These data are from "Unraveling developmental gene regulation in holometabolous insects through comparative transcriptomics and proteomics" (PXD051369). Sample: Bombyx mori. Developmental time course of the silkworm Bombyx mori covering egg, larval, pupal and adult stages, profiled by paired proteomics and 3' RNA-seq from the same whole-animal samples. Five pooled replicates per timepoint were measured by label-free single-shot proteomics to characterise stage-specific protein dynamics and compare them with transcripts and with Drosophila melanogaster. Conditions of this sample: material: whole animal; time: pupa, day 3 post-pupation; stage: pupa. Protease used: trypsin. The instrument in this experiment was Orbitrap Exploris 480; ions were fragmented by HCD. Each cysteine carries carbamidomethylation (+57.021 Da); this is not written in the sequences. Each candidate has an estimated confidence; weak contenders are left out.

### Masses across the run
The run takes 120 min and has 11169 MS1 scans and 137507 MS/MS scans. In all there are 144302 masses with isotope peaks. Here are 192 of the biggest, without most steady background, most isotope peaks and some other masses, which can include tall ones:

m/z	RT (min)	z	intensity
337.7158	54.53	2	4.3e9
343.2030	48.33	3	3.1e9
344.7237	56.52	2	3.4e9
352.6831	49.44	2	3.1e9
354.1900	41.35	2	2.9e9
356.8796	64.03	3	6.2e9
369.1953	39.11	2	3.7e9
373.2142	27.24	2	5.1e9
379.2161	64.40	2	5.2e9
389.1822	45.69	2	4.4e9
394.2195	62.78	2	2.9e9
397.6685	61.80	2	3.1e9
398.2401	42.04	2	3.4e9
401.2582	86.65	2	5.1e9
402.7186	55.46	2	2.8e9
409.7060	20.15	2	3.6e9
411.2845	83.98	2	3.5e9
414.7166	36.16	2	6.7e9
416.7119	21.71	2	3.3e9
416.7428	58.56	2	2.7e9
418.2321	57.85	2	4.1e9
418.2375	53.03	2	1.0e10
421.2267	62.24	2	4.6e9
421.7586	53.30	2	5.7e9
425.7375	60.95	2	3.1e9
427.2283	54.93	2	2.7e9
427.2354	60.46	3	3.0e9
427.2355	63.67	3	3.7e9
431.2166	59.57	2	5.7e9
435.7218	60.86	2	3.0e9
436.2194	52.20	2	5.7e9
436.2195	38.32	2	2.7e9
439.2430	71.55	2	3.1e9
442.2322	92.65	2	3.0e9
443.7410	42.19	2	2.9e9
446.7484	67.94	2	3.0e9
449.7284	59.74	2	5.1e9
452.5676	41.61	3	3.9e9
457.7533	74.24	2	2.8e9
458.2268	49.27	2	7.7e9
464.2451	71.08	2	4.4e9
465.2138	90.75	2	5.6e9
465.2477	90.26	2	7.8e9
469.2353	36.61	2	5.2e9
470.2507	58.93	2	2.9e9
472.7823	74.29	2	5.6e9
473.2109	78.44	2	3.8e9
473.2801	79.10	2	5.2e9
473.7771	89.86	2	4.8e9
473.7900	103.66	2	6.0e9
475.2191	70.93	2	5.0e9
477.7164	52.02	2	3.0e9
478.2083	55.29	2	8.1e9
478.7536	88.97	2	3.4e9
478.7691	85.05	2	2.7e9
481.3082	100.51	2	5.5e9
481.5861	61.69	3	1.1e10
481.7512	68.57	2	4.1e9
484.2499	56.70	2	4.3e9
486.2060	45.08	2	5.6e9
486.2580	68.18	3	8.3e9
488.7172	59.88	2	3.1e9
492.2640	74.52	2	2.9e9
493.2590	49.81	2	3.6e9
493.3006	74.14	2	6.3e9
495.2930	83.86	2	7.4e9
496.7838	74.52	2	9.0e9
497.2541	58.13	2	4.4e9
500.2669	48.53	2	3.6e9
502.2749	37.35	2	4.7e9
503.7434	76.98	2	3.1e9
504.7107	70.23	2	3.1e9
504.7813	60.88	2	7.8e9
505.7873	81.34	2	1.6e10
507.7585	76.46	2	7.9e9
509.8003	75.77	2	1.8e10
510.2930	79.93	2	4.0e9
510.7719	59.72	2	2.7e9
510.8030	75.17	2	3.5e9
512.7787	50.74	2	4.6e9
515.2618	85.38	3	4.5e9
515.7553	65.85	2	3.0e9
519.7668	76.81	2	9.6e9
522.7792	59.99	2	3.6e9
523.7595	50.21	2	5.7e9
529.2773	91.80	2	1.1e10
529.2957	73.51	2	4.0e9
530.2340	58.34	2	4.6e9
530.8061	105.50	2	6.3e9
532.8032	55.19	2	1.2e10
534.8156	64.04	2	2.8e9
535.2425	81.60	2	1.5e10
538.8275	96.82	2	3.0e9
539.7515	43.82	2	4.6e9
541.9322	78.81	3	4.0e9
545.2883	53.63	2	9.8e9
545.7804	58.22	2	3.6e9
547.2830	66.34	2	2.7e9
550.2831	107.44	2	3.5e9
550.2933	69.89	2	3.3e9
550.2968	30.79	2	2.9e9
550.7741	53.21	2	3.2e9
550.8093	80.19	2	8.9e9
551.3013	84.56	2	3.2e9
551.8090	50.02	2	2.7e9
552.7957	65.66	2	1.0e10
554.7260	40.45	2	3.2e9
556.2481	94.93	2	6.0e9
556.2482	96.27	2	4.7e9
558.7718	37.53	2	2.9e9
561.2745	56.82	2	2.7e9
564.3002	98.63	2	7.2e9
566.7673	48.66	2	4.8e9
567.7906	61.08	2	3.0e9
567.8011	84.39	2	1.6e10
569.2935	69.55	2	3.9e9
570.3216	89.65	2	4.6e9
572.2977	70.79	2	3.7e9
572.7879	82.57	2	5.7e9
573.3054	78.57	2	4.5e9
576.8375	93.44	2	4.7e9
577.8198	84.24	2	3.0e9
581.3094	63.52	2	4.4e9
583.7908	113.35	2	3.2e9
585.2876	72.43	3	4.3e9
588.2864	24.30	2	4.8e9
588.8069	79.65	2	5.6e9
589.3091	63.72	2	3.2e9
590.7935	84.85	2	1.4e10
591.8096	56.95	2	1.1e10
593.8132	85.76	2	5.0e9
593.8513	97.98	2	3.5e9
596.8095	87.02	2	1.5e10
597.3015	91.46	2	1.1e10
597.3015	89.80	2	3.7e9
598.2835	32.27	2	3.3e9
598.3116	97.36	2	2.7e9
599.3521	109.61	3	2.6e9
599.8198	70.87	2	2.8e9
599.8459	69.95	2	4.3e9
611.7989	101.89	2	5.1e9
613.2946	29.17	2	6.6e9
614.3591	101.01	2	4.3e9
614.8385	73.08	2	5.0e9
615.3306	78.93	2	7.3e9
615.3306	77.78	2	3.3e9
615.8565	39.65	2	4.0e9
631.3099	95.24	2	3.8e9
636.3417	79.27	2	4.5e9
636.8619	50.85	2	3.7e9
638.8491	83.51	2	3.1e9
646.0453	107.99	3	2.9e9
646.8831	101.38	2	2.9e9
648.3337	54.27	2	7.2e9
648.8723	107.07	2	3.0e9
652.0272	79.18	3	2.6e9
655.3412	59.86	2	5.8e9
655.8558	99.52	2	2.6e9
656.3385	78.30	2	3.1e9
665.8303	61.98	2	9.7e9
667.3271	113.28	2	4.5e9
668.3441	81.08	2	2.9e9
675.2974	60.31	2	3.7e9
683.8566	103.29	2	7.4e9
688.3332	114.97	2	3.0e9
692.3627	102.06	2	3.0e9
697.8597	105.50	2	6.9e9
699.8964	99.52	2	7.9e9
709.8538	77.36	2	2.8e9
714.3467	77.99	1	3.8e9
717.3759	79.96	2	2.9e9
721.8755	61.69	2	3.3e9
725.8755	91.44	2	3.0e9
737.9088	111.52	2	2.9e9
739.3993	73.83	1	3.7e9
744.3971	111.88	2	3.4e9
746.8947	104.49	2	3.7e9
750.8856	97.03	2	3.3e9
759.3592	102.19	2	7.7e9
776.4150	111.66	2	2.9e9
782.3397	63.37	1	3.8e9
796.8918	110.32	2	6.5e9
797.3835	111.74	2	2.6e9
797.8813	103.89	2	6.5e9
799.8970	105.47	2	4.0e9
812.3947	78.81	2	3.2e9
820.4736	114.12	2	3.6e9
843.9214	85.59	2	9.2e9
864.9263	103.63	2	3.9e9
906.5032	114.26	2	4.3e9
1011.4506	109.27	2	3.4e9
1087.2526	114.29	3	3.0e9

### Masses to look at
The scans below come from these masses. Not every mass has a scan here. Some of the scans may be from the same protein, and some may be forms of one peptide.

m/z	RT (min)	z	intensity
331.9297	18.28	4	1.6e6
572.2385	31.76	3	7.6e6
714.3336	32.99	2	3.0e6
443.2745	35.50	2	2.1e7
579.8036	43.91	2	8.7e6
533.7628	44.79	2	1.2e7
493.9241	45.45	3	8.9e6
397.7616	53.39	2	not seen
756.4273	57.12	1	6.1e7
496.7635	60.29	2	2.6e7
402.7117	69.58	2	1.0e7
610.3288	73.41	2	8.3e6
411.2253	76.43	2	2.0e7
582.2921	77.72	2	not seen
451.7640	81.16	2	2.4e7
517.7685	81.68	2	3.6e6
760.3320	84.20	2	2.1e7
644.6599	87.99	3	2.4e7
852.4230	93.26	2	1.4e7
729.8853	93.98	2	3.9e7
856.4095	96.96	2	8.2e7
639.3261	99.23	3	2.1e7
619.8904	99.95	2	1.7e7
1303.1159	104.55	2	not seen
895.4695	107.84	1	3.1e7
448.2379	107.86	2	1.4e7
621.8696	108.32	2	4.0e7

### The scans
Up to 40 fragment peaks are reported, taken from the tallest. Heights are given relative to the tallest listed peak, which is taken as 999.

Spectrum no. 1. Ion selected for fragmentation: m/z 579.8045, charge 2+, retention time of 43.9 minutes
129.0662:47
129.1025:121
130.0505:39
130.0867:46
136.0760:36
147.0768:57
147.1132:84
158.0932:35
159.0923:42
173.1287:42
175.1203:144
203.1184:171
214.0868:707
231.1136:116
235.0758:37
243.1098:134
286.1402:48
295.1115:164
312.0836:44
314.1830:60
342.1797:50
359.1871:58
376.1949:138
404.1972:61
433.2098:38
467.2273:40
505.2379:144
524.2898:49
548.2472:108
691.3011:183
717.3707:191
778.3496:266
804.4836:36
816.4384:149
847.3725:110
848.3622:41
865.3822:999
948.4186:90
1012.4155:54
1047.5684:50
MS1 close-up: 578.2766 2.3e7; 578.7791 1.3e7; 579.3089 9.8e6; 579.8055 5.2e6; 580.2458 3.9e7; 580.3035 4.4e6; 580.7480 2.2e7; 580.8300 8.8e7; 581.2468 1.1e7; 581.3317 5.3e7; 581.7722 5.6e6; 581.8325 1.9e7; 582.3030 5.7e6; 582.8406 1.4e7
Top candidate: AGNVVHLYER at M+1
Probability correct: 0.80
Source protein: Pyruvate carboxylase (A0A8R1WHX8), if the peptide is right
Explained peaks:
ion	m/z
b2	129.0662
imm. Y	136.0760
y1-NH3	158.0932
y1	175.1203
b3	243.1098
a4	314.1830
b4	342.1797
y5^2	359.1871
y3	467.2273
y5	717.3707
y6	816.4384

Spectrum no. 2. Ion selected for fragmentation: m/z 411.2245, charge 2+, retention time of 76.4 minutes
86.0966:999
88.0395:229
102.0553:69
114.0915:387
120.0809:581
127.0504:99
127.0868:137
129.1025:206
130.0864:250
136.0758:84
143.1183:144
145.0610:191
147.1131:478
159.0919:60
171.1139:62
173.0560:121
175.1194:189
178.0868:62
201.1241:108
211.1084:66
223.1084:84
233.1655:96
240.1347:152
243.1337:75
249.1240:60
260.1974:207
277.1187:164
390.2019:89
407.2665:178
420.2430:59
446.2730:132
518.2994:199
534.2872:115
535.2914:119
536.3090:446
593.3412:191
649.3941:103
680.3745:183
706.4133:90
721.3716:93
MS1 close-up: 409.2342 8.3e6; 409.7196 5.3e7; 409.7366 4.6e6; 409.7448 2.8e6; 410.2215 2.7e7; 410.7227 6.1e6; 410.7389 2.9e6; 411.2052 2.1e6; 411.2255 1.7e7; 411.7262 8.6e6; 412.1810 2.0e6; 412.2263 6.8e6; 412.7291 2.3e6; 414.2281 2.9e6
Top candidate: DGLEFIK
Probability correct: 0.99
Source protein: Takeout-like protein (101743962, A0A2K8GME7)
Explained peaks:
ion	m/z
imm. L/I	86.0966
a1	88.0395
imm. E	102.0553
imm. F	120.0809
y1-H2O	129.1025
y1-NH3	130.0864
int GL-CO	143.1183
a2	145.0610
y1	147.1131
int GL	171.1139
b2	173.0560
int LE	243.1337
int EF-CO	249.1240
y2	260.1974
int EF	277.1187
int LEF	390.2019
y3	407.2665
y4-H2O	518.2994
y4	536.3090
y5	649.3941
y6	706.4133

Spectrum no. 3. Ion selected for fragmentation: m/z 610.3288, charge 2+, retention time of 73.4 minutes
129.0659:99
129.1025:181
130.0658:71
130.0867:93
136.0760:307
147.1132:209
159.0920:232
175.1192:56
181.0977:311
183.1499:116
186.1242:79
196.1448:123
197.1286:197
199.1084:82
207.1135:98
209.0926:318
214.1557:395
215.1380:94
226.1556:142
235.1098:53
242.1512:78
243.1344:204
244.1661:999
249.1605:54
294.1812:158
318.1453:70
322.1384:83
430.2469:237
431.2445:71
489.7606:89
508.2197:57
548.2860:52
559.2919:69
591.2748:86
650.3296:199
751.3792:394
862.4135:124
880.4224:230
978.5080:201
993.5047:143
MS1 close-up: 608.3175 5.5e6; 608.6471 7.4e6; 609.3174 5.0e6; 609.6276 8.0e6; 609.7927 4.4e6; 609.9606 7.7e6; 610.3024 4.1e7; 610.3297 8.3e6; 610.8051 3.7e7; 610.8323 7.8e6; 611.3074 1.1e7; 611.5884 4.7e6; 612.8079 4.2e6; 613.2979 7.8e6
Top candidate: QIPGYIQICK
Probability correct: 0.90
Source protein: Takeout-like protein (101743962, A0A2K8GME7)
Explained peaks:
ion	m/z
y1-H2O	129.1025
y1-NH3	130.0867
imm. Y	136.0760
y1	147.1132
a2	214.1557
b2	242.1512
int PGY	318.1453
y8^2	489.7606
y4	548.2860
b5	559.2919
y8	978.5080

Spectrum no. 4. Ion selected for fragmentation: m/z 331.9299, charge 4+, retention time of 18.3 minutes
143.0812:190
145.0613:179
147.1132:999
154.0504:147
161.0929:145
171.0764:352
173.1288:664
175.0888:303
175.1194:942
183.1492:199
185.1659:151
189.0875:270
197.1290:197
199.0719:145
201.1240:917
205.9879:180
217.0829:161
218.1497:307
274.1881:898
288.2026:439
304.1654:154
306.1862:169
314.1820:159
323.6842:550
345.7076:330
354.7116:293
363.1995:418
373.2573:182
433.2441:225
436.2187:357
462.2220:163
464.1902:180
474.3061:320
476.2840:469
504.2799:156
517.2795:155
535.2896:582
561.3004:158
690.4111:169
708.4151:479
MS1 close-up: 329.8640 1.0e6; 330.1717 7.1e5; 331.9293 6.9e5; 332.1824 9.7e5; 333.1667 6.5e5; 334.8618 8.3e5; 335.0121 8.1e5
Top candidate: ESGNTKPHTVVR
Probability correct: 0.75
Explained peaks:
ion	m/z
y1	175.1194
a2	189.0875
b2-H2O	199.0719
b2	217.0829
y2	274.1881
y5^2	306.1862
y6-H2O^2	345.7076
y6^2	354.7116
y3	373.2573
y4	474.3061
y6-H2O	690.4111
y6	708.4151

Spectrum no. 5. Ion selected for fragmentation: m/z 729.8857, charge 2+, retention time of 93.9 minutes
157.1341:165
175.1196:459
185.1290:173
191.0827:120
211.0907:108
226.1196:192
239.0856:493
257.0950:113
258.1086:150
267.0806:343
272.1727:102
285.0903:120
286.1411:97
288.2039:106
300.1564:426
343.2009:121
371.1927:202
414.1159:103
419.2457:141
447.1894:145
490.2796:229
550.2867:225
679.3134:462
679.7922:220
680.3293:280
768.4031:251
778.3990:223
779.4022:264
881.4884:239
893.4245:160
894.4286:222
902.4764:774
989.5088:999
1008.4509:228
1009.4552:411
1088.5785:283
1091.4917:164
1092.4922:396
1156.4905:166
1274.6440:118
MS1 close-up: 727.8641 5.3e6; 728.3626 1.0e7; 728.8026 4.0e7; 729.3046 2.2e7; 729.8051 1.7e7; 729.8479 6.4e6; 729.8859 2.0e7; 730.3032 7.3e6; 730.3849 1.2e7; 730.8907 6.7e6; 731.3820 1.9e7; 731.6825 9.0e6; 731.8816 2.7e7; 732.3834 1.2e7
Top candidate: LADAVSPLSDFAPR
Probability correct: 0.99
Source protein: Transketolase-like pyrimidine-binding domain-containing protein (A0A8R1WFF6)
Explained peaks:
ion	m/z
a2	157.1341
y1	175.1196
b2	185.1290
int ADA	258.1086
y2	272.1727
int DAV	286.1411
b3	300.1564
a4	343.2009
b4	371.1927
y4	490.2796
y8	902.4764
y9	989.5088
y10	1088.5785
y12	1274.6440

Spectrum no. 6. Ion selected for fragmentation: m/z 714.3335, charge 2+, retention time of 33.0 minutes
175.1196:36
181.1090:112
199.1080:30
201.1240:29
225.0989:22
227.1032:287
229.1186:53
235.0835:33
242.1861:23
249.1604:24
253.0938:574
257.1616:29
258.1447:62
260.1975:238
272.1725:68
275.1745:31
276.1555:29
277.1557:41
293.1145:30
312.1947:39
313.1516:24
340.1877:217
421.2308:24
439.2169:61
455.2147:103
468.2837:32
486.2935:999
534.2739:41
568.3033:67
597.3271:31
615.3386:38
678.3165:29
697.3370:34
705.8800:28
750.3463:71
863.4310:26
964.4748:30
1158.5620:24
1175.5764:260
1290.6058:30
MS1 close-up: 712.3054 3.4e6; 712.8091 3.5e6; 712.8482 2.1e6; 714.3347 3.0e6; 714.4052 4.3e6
Top candidate: HDPNTISECVQK
Probability correct: 0.99
Source protein: Takeout-like protein (101743962, A0A2K8GME7)
Explained peaks:
ion	m/z
a2	225.0989
b2-H2O	235.0835
b2	253.0938
y2-H2O	257.1616
y2-NH3	258.1447
y2	275.1745
int PNT	313.1516
y4	534.2739
b6	678.3165
y6	750.3463
y7	863.4310
y8	964.4748
y10-NH3	1158.5620
y10	1175.5764
y11	1290.6058

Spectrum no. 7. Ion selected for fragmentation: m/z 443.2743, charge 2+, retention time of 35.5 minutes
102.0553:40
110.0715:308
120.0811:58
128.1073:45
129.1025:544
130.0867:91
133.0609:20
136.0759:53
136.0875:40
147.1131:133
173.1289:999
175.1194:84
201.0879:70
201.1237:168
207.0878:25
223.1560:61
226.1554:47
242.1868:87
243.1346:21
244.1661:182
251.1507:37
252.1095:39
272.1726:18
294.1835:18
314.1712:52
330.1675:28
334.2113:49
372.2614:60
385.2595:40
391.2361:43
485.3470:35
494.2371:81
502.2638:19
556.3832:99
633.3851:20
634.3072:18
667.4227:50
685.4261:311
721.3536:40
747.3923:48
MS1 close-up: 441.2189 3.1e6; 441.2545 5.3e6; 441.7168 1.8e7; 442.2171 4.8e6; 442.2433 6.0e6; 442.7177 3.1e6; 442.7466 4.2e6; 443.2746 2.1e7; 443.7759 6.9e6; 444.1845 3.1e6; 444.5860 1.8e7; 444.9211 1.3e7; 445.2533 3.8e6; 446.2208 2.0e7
Top candidate: SIEALKPK
Probability correct: 0.99
Source protein: Takeout-like protein (101743962, A0A2K8GME7)
Explained peaks:
ion	m/z
imm. E	102.0553
y1-H2O	129.1025
y1-NH3	130.0867
y1	147.1131
a2	173.1289
int EA	201.0879
b2	201.1237
y2-H2O	226.1554
int LK	242.1868
int IE	243.1346
y2	244.1661
int IEA	314.1712
b3	330.1675
y6-H2O^2	334.2113
y3	372.2614
y4	485.3470
y5	556.3832
y6	685.4261

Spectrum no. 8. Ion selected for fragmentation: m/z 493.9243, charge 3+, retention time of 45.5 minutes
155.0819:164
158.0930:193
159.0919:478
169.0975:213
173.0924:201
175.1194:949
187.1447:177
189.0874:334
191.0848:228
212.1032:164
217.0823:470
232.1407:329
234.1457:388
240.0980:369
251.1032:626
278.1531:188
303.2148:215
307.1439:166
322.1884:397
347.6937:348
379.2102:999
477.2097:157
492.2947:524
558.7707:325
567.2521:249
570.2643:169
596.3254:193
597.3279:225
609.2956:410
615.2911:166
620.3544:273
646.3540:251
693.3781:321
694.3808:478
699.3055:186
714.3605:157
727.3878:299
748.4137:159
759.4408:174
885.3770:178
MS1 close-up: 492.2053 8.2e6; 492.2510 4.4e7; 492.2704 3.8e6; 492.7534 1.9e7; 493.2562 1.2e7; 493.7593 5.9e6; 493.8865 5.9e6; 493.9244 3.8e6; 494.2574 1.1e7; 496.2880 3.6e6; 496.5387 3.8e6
Top candidate: SEAPTPAVGASSLHR
Probability correct: 0.60
Source protein: Transketolase-like pyrimidine-binding domain-containing protein (A0A8R1WFF6), if the peptide is right
Explained peaks:
ion	m/z
y1-NH3	158.0930
y1	175.1194
a2	189.0874
b2	217.0823
y7	727.3878

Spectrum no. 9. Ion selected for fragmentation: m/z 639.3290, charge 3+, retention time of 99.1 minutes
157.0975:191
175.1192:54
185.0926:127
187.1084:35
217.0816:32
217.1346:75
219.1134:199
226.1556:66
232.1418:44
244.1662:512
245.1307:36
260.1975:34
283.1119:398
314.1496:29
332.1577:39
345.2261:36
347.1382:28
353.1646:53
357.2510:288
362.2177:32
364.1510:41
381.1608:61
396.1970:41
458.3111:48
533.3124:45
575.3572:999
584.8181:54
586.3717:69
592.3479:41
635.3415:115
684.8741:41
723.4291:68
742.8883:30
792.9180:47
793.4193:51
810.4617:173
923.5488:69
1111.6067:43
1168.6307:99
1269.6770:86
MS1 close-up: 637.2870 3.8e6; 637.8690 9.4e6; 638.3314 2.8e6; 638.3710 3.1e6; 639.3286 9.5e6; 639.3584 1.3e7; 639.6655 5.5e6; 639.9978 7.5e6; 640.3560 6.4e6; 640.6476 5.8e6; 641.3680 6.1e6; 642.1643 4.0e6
Top candidate: SPFTDVTGGMISHQLLGR
Probability correct: 0.99
Source protein: Complex I-15 kDa (A0A8R1WEV8)
Explained peaks:
ion	m/z
a2	157.0975
y1	175.1192
b2	185.0926
y2	232.1418
b3-H2O	314.1496
b3	332.1577
y3	345.2261
int TGGM	347.1382
y6^2	362.2177
int FTD	364.1510
y4	458.3111
y11^2	584.8181
y5	586.3717
y12^2	635.3415
y13^2	684.8741
y6	723.4291
y15^2	792.9180
y15^2 13C	793.4193
y7	810.4617
y8	923.5488
y10	1111.6067
y11	1168.6307
y12	1269.6770

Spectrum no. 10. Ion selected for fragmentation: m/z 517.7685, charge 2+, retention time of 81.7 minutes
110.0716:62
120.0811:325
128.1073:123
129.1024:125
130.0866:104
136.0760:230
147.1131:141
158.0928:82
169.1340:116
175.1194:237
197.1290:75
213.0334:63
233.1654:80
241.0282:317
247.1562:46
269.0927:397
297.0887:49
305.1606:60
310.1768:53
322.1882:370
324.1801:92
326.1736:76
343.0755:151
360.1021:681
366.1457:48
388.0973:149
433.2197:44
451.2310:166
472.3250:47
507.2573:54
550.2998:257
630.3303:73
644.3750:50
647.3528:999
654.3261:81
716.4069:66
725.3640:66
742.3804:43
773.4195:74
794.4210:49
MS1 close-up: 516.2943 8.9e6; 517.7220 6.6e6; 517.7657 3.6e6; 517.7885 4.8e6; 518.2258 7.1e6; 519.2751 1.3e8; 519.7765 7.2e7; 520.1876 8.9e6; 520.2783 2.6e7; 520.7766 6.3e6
Top candidate: [Acetyl]-LHFDGLYK
Probability correct: 0.40
Other contenders: PGHEYKFR at M+1 (confidence 0.20)
The evidence is split between these peptides.
Source protein: Takeout-like protein (101743962, A0A2K8GME7), if the peptide is right
Explained peaks for the leading candidate:
ion	m/z
imm. H	110.0716
imm. F	120.0811
a1	128.1073
y1-H2O	129.1024
y1-NH3	130.0866
imm. Y	136.0760
y1	147.1131
y2	310.1768
b6	725.3640
y6	742.3804

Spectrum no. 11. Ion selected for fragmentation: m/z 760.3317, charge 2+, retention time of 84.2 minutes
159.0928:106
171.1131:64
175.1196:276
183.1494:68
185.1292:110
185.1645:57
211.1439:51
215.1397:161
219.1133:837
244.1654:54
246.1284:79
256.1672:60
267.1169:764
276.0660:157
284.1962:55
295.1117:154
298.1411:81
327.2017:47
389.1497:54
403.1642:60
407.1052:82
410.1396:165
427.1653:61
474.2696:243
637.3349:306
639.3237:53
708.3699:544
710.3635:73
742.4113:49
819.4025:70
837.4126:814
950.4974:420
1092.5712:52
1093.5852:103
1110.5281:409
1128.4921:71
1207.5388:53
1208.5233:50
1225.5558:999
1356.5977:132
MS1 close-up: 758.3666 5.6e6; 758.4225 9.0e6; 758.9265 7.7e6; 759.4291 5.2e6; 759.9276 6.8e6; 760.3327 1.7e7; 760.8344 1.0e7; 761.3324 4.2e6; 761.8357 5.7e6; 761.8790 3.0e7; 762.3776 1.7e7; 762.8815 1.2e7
Top candidate: YMDCLEAYGLER
Probability correct: 0.99
Source protein: Complex I-15 kDa (A0A8R1WEV8)
Explained peaks:
ion	m/z
int GL	171.1131
y1	175.1196
a2	267.1169
int DC	276.0660
b2	295.1117
int DCL	389.1497
int CLE	403.1642
int MDC	407.1052
b3	410.1396
y4	474.2696
y5	637.3349
y6	708.3699
y7-H2O	819.4025
y7	837.4126
y8	950.4974
y9	1110.5281
y10-H2O	1207.5388
y10-NH3	1208.5233
y10	1225.5558
y11	1356.5977

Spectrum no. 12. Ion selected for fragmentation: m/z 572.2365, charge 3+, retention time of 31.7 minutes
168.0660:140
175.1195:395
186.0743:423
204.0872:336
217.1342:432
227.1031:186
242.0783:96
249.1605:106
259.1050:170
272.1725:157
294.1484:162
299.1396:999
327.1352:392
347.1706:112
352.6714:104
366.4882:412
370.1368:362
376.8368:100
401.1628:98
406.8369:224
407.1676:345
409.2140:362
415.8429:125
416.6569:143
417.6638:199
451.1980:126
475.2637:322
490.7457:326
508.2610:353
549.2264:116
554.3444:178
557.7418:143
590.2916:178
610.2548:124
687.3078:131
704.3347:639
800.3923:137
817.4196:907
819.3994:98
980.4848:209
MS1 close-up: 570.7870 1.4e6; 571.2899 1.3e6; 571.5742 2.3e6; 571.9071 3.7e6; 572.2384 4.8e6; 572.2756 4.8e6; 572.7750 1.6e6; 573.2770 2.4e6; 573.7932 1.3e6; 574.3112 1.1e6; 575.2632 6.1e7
Top candidate: no confident match
A peptide near this m/z would explain some peaks: YYLNDKGDR/2 at m/z 572.27, with y1 175.1195, b2 327.1352, y4 475.2637, y5 590.2916, y6 704.3347, y7 817.4196, y8 980.4848

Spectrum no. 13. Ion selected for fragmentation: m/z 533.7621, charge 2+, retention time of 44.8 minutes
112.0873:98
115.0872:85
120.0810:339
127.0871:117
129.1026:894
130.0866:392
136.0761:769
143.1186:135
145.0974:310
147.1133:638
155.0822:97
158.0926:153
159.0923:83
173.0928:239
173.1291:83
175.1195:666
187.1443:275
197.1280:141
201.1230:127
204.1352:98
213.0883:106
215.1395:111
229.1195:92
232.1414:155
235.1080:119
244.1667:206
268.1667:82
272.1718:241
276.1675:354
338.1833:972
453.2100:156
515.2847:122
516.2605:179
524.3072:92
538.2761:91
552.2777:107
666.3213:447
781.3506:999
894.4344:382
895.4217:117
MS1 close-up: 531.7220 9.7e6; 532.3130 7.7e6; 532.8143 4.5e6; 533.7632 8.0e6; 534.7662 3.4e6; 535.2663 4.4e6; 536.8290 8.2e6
Top candidate: ATIDNVDYR
Probability correct: 0.99
Source protein: Transketolase-like pyrimidine-binding domain-containing protein (A0A8R1WFF6)
Explained peaks:
ion	m/z
imm. R-NH3	112.0873
imm. Y	136.0761
a2	145.0974
b2-H2O	155.0822
y1-NH3	158.0926
b2	173.0928
y1	175.1195
int TI-CO	187.1443
int TI-H2O	197.1280
int ID-CO	201.1230
int TI	215.1395
int ID	229.1195
b3-H2O	268.1667
y2	338.1833
y3	453.2100
y4	552.2777
y5	666.3213
y6	781.3506
y7	894.4344

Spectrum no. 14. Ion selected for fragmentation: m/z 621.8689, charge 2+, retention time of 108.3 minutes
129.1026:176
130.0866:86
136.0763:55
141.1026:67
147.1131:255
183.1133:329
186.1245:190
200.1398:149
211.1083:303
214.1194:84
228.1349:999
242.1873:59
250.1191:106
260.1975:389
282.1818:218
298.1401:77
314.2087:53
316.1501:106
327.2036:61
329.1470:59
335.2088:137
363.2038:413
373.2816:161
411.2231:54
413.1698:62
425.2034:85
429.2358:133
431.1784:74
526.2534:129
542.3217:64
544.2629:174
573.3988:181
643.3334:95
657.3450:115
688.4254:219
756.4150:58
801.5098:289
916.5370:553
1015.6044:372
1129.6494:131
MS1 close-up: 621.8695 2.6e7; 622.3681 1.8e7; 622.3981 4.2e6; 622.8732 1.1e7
Top candidate: LNVDLDSLILK
Probability correct: 0.99
Source protein: Takeout-like protein (101743962, A0A2K8GME7)
Explained peaks:
ion	m/z
y1-H2O	129.1026
y1-NH3	130.0866
y1	147.1131
int NV-CO	186.1245
a2	200.1398
b2-NH3	211.1083
int NV	214.1194
b2	228.1349
y2-H2O	242.1873
y2	260.1975
int LDS-H2O	298.1401
int SLI	314.2087
int LDS	316.1501
b3	327.2036
int NVD	329.1470
y3	373.2816
b4-NH3	425.2034
int LDSL	429.2358
int DLDS	431.1784
y5	573.3988
y6	688.4254
y7	801.5098
y8	916.5370
y9	1015.6044
y10	1129.6494

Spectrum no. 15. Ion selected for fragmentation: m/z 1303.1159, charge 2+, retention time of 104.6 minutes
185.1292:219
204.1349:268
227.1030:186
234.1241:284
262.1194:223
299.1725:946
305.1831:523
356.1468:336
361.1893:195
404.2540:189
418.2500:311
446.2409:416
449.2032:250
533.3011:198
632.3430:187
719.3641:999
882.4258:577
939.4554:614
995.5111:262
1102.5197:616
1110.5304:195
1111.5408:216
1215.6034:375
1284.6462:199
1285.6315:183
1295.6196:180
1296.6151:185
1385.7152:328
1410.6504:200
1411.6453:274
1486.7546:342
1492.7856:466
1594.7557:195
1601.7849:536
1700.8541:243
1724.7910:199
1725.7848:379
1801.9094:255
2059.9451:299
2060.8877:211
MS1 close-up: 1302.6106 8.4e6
Top candidate: YGLDPEETVDTGLLYGYSGNNSIK
Probability correct: 0.99
Source protein: Transketolase-like pyrimidine-binding domain-containing protein (A0A8R1WFF6)
Explained peaks:
ion	m/z
int PE	227.1030
int PEE	356.1468
b4	449.2032
y6	632.3430
y7	719.3641
y8	882.4258
y9	939.4554
y10	1102.5197
y11	1215.6034
y13	1385.7152
y14	1486.7546
y15	1601.7849
y16	1700.8541
y17	1801.9094

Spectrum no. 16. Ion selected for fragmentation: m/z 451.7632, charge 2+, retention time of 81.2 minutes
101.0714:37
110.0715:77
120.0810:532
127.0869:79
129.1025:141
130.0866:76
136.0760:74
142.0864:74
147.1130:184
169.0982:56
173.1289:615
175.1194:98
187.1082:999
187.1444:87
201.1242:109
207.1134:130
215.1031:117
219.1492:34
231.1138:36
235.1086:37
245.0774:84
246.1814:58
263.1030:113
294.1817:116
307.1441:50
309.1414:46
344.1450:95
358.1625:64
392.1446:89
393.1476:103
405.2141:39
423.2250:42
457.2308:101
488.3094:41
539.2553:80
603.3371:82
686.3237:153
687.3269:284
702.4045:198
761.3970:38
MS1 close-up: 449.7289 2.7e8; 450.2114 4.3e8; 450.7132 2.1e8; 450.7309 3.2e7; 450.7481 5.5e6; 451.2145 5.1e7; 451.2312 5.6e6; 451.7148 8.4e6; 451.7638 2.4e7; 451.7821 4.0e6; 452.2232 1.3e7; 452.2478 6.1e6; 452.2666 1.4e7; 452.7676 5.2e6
Top candidate: SLVDELVK
Probability correct: 0.90
Source protein: Transketolase-like pyrimidine-binding domain-containing protein (A0A8R1WFF6)
Explained peaks:
ion	m/z
y1-H2O	129.1025
y1-NH3	130.0866
y1	147.1130
a2	173.1289
b2	201.1242
y2	246.1814
int VDE	344.1450
int DEL	358.1625
int LVDE	457.2308
y4	488.3094
y5	603.3371
y6	702.4045

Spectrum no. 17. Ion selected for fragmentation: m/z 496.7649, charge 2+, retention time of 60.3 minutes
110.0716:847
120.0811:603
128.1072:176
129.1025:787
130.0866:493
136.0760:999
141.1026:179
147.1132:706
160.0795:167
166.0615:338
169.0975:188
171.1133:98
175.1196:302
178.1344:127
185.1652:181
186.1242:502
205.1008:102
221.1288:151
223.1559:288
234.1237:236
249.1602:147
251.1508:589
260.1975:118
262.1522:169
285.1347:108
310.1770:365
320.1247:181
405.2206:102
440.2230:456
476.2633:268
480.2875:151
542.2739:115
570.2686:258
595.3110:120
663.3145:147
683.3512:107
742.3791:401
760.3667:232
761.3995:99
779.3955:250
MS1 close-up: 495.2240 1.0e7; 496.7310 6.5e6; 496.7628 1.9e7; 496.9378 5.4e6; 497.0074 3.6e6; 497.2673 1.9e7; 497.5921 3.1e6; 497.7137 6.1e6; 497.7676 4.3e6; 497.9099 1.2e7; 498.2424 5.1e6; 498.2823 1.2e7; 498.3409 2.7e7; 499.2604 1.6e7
Top candidate: LHFDGLYK
Probability correct: 0.99
Source protein: Takeout-like protein (101743962, A0A2K8GME7)
Explained peaks:
ion	m/z
imm. H	110.0716
imm. F	120.0811
y1-H2O	129.1025
y1-NH3	130.0866
imm. Y	136.0760
y1	147.1132
int GL	171.1133
a2	223.1559
b2	251.1508
int HF	285.1347
y2	310.1770
int FDG	320.1247
y7^2	440.2230
y4	480.2875
a5	542.2739
b5	570.2686
y5	595.3110
b6	683.3512
y6	742.3791

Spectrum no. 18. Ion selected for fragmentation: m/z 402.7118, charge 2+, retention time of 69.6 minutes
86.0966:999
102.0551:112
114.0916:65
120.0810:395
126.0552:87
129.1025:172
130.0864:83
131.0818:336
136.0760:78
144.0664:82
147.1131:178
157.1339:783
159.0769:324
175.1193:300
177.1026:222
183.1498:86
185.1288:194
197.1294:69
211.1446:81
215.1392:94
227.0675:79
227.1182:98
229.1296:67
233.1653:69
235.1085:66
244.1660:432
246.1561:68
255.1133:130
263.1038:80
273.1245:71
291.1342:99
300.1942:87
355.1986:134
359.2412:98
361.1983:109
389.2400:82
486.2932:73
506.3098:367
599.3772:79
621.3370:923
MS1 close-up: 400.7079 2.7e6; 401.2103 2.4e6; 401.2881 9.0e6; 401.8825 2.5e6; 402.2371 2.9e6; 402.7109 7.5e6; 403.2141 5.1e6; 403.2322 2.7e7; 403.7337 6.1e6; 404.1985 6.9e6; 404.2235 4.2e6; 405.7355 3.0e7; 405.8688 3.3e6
Top candidate: unassigned

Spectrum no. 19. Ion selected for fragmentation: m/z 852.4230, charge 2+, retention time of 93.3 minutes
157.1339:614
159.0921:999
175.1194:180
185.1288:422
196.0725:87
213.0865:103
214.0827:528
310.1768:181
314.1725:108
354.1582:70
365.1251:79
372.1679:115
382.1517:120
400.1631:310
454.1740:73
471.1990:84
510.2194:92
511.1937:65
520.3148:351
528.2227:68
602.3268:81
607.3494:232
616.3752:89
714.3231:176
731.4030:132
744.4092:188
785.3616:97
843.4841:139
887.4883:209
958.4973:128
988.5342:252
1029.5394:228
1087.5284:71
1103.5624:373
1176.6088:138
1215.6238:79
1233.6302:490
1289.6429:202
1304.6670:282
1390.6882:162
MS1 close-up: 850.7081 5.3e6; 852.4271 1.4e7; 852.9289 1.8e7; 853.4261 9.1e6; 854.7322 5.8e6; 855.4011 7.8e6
Top candidate: AIETWDTGVDENLLK
Probability correct: 0.90
Source protein: Transketolase-like pyrimidine-binding domain-containing protein (A0A8R1WFF6)
Explained peaks:
ion	m/z
a2	157.1339
imm. W	159.0921
b2	185.1288
b3	314.1725
y5	616.3752
y6	731.4030
y8	887.4883
y9	988.5342
y10	1103.5624
y11	1289.6429
y12	1390.6882

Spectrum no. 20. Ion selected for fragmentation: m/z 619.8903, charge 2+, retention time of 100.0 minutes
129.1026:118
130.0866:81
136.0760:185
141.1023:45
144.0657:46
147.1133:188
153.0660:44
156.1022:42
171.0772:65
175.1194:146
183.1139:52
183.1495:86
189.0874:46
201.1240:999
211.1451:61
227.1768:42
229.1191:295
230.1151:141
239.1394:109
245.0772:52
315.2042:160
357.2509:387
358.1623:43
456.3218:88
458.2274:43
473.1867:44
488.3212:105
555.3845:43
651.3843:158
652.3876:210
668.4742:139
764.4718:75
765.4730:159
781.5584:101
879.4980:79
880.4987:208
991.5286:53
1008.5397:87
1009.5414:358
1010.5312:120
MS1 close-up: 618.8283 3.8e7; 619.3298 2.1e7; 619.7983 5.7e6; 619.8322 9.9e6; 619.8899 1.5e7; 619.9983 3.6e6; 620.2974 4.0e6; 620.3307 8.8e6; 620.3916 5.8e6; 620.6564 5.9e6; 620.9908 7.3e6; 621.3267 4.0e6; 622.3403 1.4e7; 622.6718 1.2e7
Top candidate: LDTQILVVPIK
Probability correct: 0.99
Source protein: Takeout-like protein (101743962, A0A2K8GME7)
Explained peaks:
ion	m/z
y1-H2O	129.1026
y1-NH3	130.0866
y1	147.1133
int PI-CO	183.1495
a2	201.1240
int PI	211.1451
int IL	227.1768
b2	229.1191
int TQ	230.1151
y3	357.2509
y4	456.3218
b4	458.2274
y5	555.3845
y6	668.4742
y7	781.5584
Likely also present: DIEDLYTVIR/2 at m/z 618.83, with y1 175.1194, b3 358.1623, b4 473.1867, y4 488.3212, y5 651.3843, y6 764.4718, y7 879.4980, y8 1008.5397

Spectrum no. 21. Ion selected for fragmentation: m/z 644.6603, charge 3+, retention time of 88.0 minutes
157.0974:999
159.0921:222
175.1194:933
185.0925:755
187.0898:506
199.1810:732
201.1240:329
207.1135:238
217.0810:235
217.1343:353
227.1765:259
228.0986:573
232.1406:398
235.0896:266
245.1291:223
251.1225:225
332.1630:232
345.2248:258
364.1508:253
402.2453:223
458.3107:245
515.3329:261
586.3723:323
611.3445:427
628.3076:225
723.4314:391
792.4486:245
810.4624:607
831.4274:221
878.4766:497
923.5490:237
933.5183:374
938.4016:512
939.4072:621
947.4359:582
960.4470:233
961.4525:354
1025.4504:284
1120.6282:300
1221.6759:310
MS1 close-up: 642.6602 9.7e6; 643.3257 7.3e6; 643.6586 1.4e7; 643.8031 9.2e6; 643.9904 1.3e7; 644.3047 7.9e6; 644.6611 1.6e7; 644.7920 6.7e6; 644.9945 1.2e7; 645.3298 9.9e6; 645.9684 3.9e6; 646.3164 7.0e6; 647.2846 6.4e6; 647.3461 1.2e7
Compared with scan 9, this peptide measures about 15.99 Da heavier. The peaks in common include that scan's y1, y2, y3, y4, y5, y6, y7 and y8.
Top candidate: SPFTDVTGGM[Oxidation]ISHQLLGR
Probability correct: 0.99
Source protein: Complex I-15 kDa (A0A8R1WEV8)
Explained peaks:
ion	m/z
a2	157.0974
y1	175.1194
b2	185.0925
y2	232.1406
b3	332.1630
y3	345.2248
int FTD	364.1508
y4	458.3107
y5	586.3723
y6	723.4314
y7-H2O	792.4486
y7	810.4624
y8	923.5490
y11-CH4SO	1120.6282
y12-CH4SO	1221.6759

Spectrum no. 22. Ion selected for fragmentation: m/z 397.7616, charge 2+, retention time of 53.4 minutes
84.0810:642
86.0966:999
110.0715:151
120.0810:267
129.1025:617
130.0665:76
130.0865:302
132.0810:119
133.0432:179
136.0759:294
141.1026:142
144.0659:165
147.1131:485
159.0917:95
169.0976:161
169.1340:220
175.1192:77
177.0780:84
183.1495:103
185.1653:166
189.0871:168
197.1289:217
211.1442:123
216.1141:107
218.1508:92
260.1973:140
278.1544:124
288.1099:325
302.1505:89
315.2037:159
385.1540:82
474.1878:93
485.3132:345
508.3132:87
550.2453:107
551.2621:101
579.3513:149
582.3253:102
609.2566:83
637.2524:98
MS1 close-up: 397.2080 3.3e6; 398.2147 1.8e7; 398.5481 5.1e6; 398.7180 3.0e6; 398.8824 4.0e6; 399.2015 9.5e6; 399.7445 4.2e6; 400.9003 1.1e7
Top candidate: LPLPNLK
Probability correct: 0.30
Other contenders: IPVPIQK (confidence 0.10)
The evidence is split between these peptides.
Explained peaks for the leading candidate:
ion	m/z
imm. K-NH3	84.0810
imm. L/I	86.0966
y1-H2O	129.1025
y1-NH3	130.0865
y1	147.1131
a2	183.1495
b2	211.1442
y2	260.1973

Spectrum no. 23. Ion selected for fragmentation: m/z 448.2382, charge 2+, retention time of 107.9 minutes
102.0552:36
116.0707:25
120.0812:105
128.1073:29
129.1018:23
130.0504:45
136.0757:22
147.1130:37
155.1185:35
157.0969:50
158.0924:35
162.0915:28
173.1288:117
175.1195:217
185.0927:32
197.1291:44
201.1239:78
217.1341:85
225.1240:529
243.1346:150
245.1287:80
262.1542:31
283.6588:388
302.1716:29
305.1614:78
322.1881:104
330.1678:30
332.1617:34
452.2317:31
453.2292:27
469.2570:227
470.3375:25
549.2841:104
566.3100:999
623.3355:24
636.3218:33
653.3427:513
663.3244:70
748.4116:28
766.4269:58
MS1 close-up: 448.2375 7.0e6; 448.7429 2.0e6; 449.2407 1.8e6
Top candidate: [Acetyl]-SLSPFFR
Probability correct: 0.99
Source protein: Complex I-15 kDa (A0A8R1WEV8)
Explained peaks:
ion	m/z
a1	102.0552
imm. F	120.0812
b1	130.0504
int SP-CO	157.0969
y1-NH3	158.0924
int LS-CO	173.1288
y1	175.1195
int SP	185.0927
int LS	201.1239
int PF-CO	217.1341
b2-H2O	225.1240
b2	243.1346
int PF	245.1287
y4^2	283.6588
a3	302.1716
y2-NH3	305.1614
y2	322.1881
b3	330.1678
int SPF	332.1617
y3-NH3	452.2317
y3	469.2570
y4-NH3	549.2841
y4	566.3100
y5-NH3	636.3218
y5	653.3427
y6-H2O	748.4116
y6	766.4269

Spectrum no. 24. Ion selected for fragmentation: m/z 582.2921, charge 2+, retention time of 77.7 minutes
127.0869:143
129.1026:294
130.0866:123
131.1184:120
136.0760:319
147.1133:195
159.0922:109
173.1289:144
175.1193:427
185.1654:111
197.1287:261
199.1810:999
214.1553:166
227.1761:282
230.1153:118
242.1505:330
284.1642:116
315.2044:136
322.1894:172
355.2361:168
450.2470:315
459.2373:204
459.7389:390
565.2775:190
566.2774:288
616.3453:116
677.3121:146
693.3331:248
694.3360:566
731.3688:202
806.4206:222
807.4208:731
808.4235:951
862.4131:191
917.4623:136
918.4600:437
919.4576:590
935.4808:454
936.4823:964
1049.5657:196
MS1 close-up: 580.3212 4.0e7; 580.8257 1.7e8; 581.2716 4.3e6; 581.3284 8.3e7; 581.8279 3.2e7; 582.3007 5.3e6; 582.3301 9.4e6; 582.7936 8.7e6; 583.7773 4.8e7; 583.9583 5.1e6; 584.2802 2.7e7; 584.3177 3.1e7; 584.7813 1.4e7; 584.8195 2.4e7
Top candidate: TSLMDVVGEGR
Probability correct: 0.90
Source protein: REST corepressor (A0A8R2M2Q0)
Explained peaks:
ion	m/z
y1	175.1193
b3-H2O	284.1642
y6	616.3453
y7	731.3688
y8	862.4131
Likely also present: LLQLQDQFR/2 at m/z 580.83, with b2 227.1761, y2 322.1894, b3 355.2361, y3 450.2470, y5 693.3331, y6 806.4206

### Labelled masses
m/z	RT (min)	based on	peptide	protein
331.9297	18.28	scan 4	ESGNTKPHTVVR (uncertain)	-
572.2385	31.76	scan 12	unknown	-
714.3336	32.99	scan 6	HDPNTISECVQK	Takeout-like protein (A0A2K8GME7)
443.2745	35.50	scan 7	SIEALKPK	Takeout-like protein (A0A2K8GME7)
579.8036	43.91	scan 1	AGNVVHLYER at M+1 (uncertain)	Pyruvate carboxylase (A0A8R1WHX8), if the peptide is right
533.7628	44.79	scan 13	ATIDNVDYR	Transketolase-like pyrimidine-binding domain-containing protein (A0A8R1WFF6)
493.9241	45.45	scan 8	SEAPTPAVGASSLHR (uncertain)	Transketolase-like pyrimidine-binding domain-containing protein (A0A8R1WFF6), if the peptide is right
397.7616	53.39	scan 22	LPLPNLK (only a guess)	-
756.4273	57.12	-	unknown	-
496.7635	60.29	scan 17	LHFDGLYK	Takeout-like protein (A0A2K8GME7)
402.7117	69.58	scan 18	unknown	-
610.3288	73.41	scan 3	QIPGYIQICK	Takeout-like protein (A0A2K8GME7)
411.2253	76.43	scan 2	DGLEFIK	Takeout-like protein (A0A2K8GME7)
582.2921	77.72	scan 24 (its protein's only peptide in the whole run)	TSLMDVVGEGR	REST corepressor (A0A8R2M2Q0) (rests on one peptide)
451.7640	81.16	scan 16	SLVDELVK	Transketolase-like pyrimidine-binding domain-containing protein (A0A8R1WFF6)
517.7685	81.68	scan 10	[Acetyl]-LHFDGLYK (only a guess)	Takeout-like protein (A0A2K8GME7), if the peptide is right
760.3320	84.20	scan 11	YMDCLEAYGLER	Complex I-15 kDa (A0A8R1WEV8)
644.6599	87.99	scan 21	SPFTDVTGGM[Oxidation]ISHQLLGR	Complex I-15 kDa (A0A8R1WEV8)
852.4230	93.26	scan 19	AIETWDTGVDENLLK	Transketolase-like pyrimidine-binding domain-containing protein (A0A8R1WFF6)
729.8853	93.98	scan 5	LADAVSPLSDFAPR	Transketolase-like pyrimidine-binding domain-containing protein (A0A8R1WFF6)
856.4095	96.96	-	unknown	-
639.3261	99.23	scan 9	SPFTDVTGGMISHQLLGR	Complex I-15 kDa (A0A8R1WEV8)
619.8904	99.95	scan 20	LDTQILVVPIK	Takeout-like protein (A0A2K8GME7)
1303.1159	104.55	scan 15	YGLDPEETVDTGLLYGYSGNNSIK	Transketolase-like pyrimidine-binding domain-containing protein (A0A8R1WFF6)
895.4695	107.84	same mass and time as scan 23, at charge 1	[Acetyl]-SLSPFFR	Complex I-15 kDa (A0A8R1WEV8)
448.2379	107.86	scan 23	[Acetyl]-SLSPFFR	Complex I-15 kDa (A0A8R1WEV8)
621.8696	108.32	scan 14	LNVDLDSLILK	Takeout-like protein (A0A2K8GME7)

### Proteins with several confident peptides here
- Scans 2, 3, 6, 7, 14, 17 and 20: 7 peptides of Takeout-like protein (101743962, A0A2K8GME7). These scans cover residues 26-55, 106-116, 124-142 and 168-174 of its 252 residues. Scan 10 may belong here too.
- Scans 5, 13, 15, 16 and 19: 5 peptides of Transketolase-like pyrimidine-binding domain-containing protein (A0A8R1WFF6). These scans cover residues 73-81, 95-126, 518-532 and 772-785 of its 920 residues. Scan 8 may belong here too.
- Scans 9, 11, 21 and 23: 3 peptides of Complex I-15 kDa (A0A8R1WEV8). These scans cover residues 2-26 and 34-45 of its 100 residues.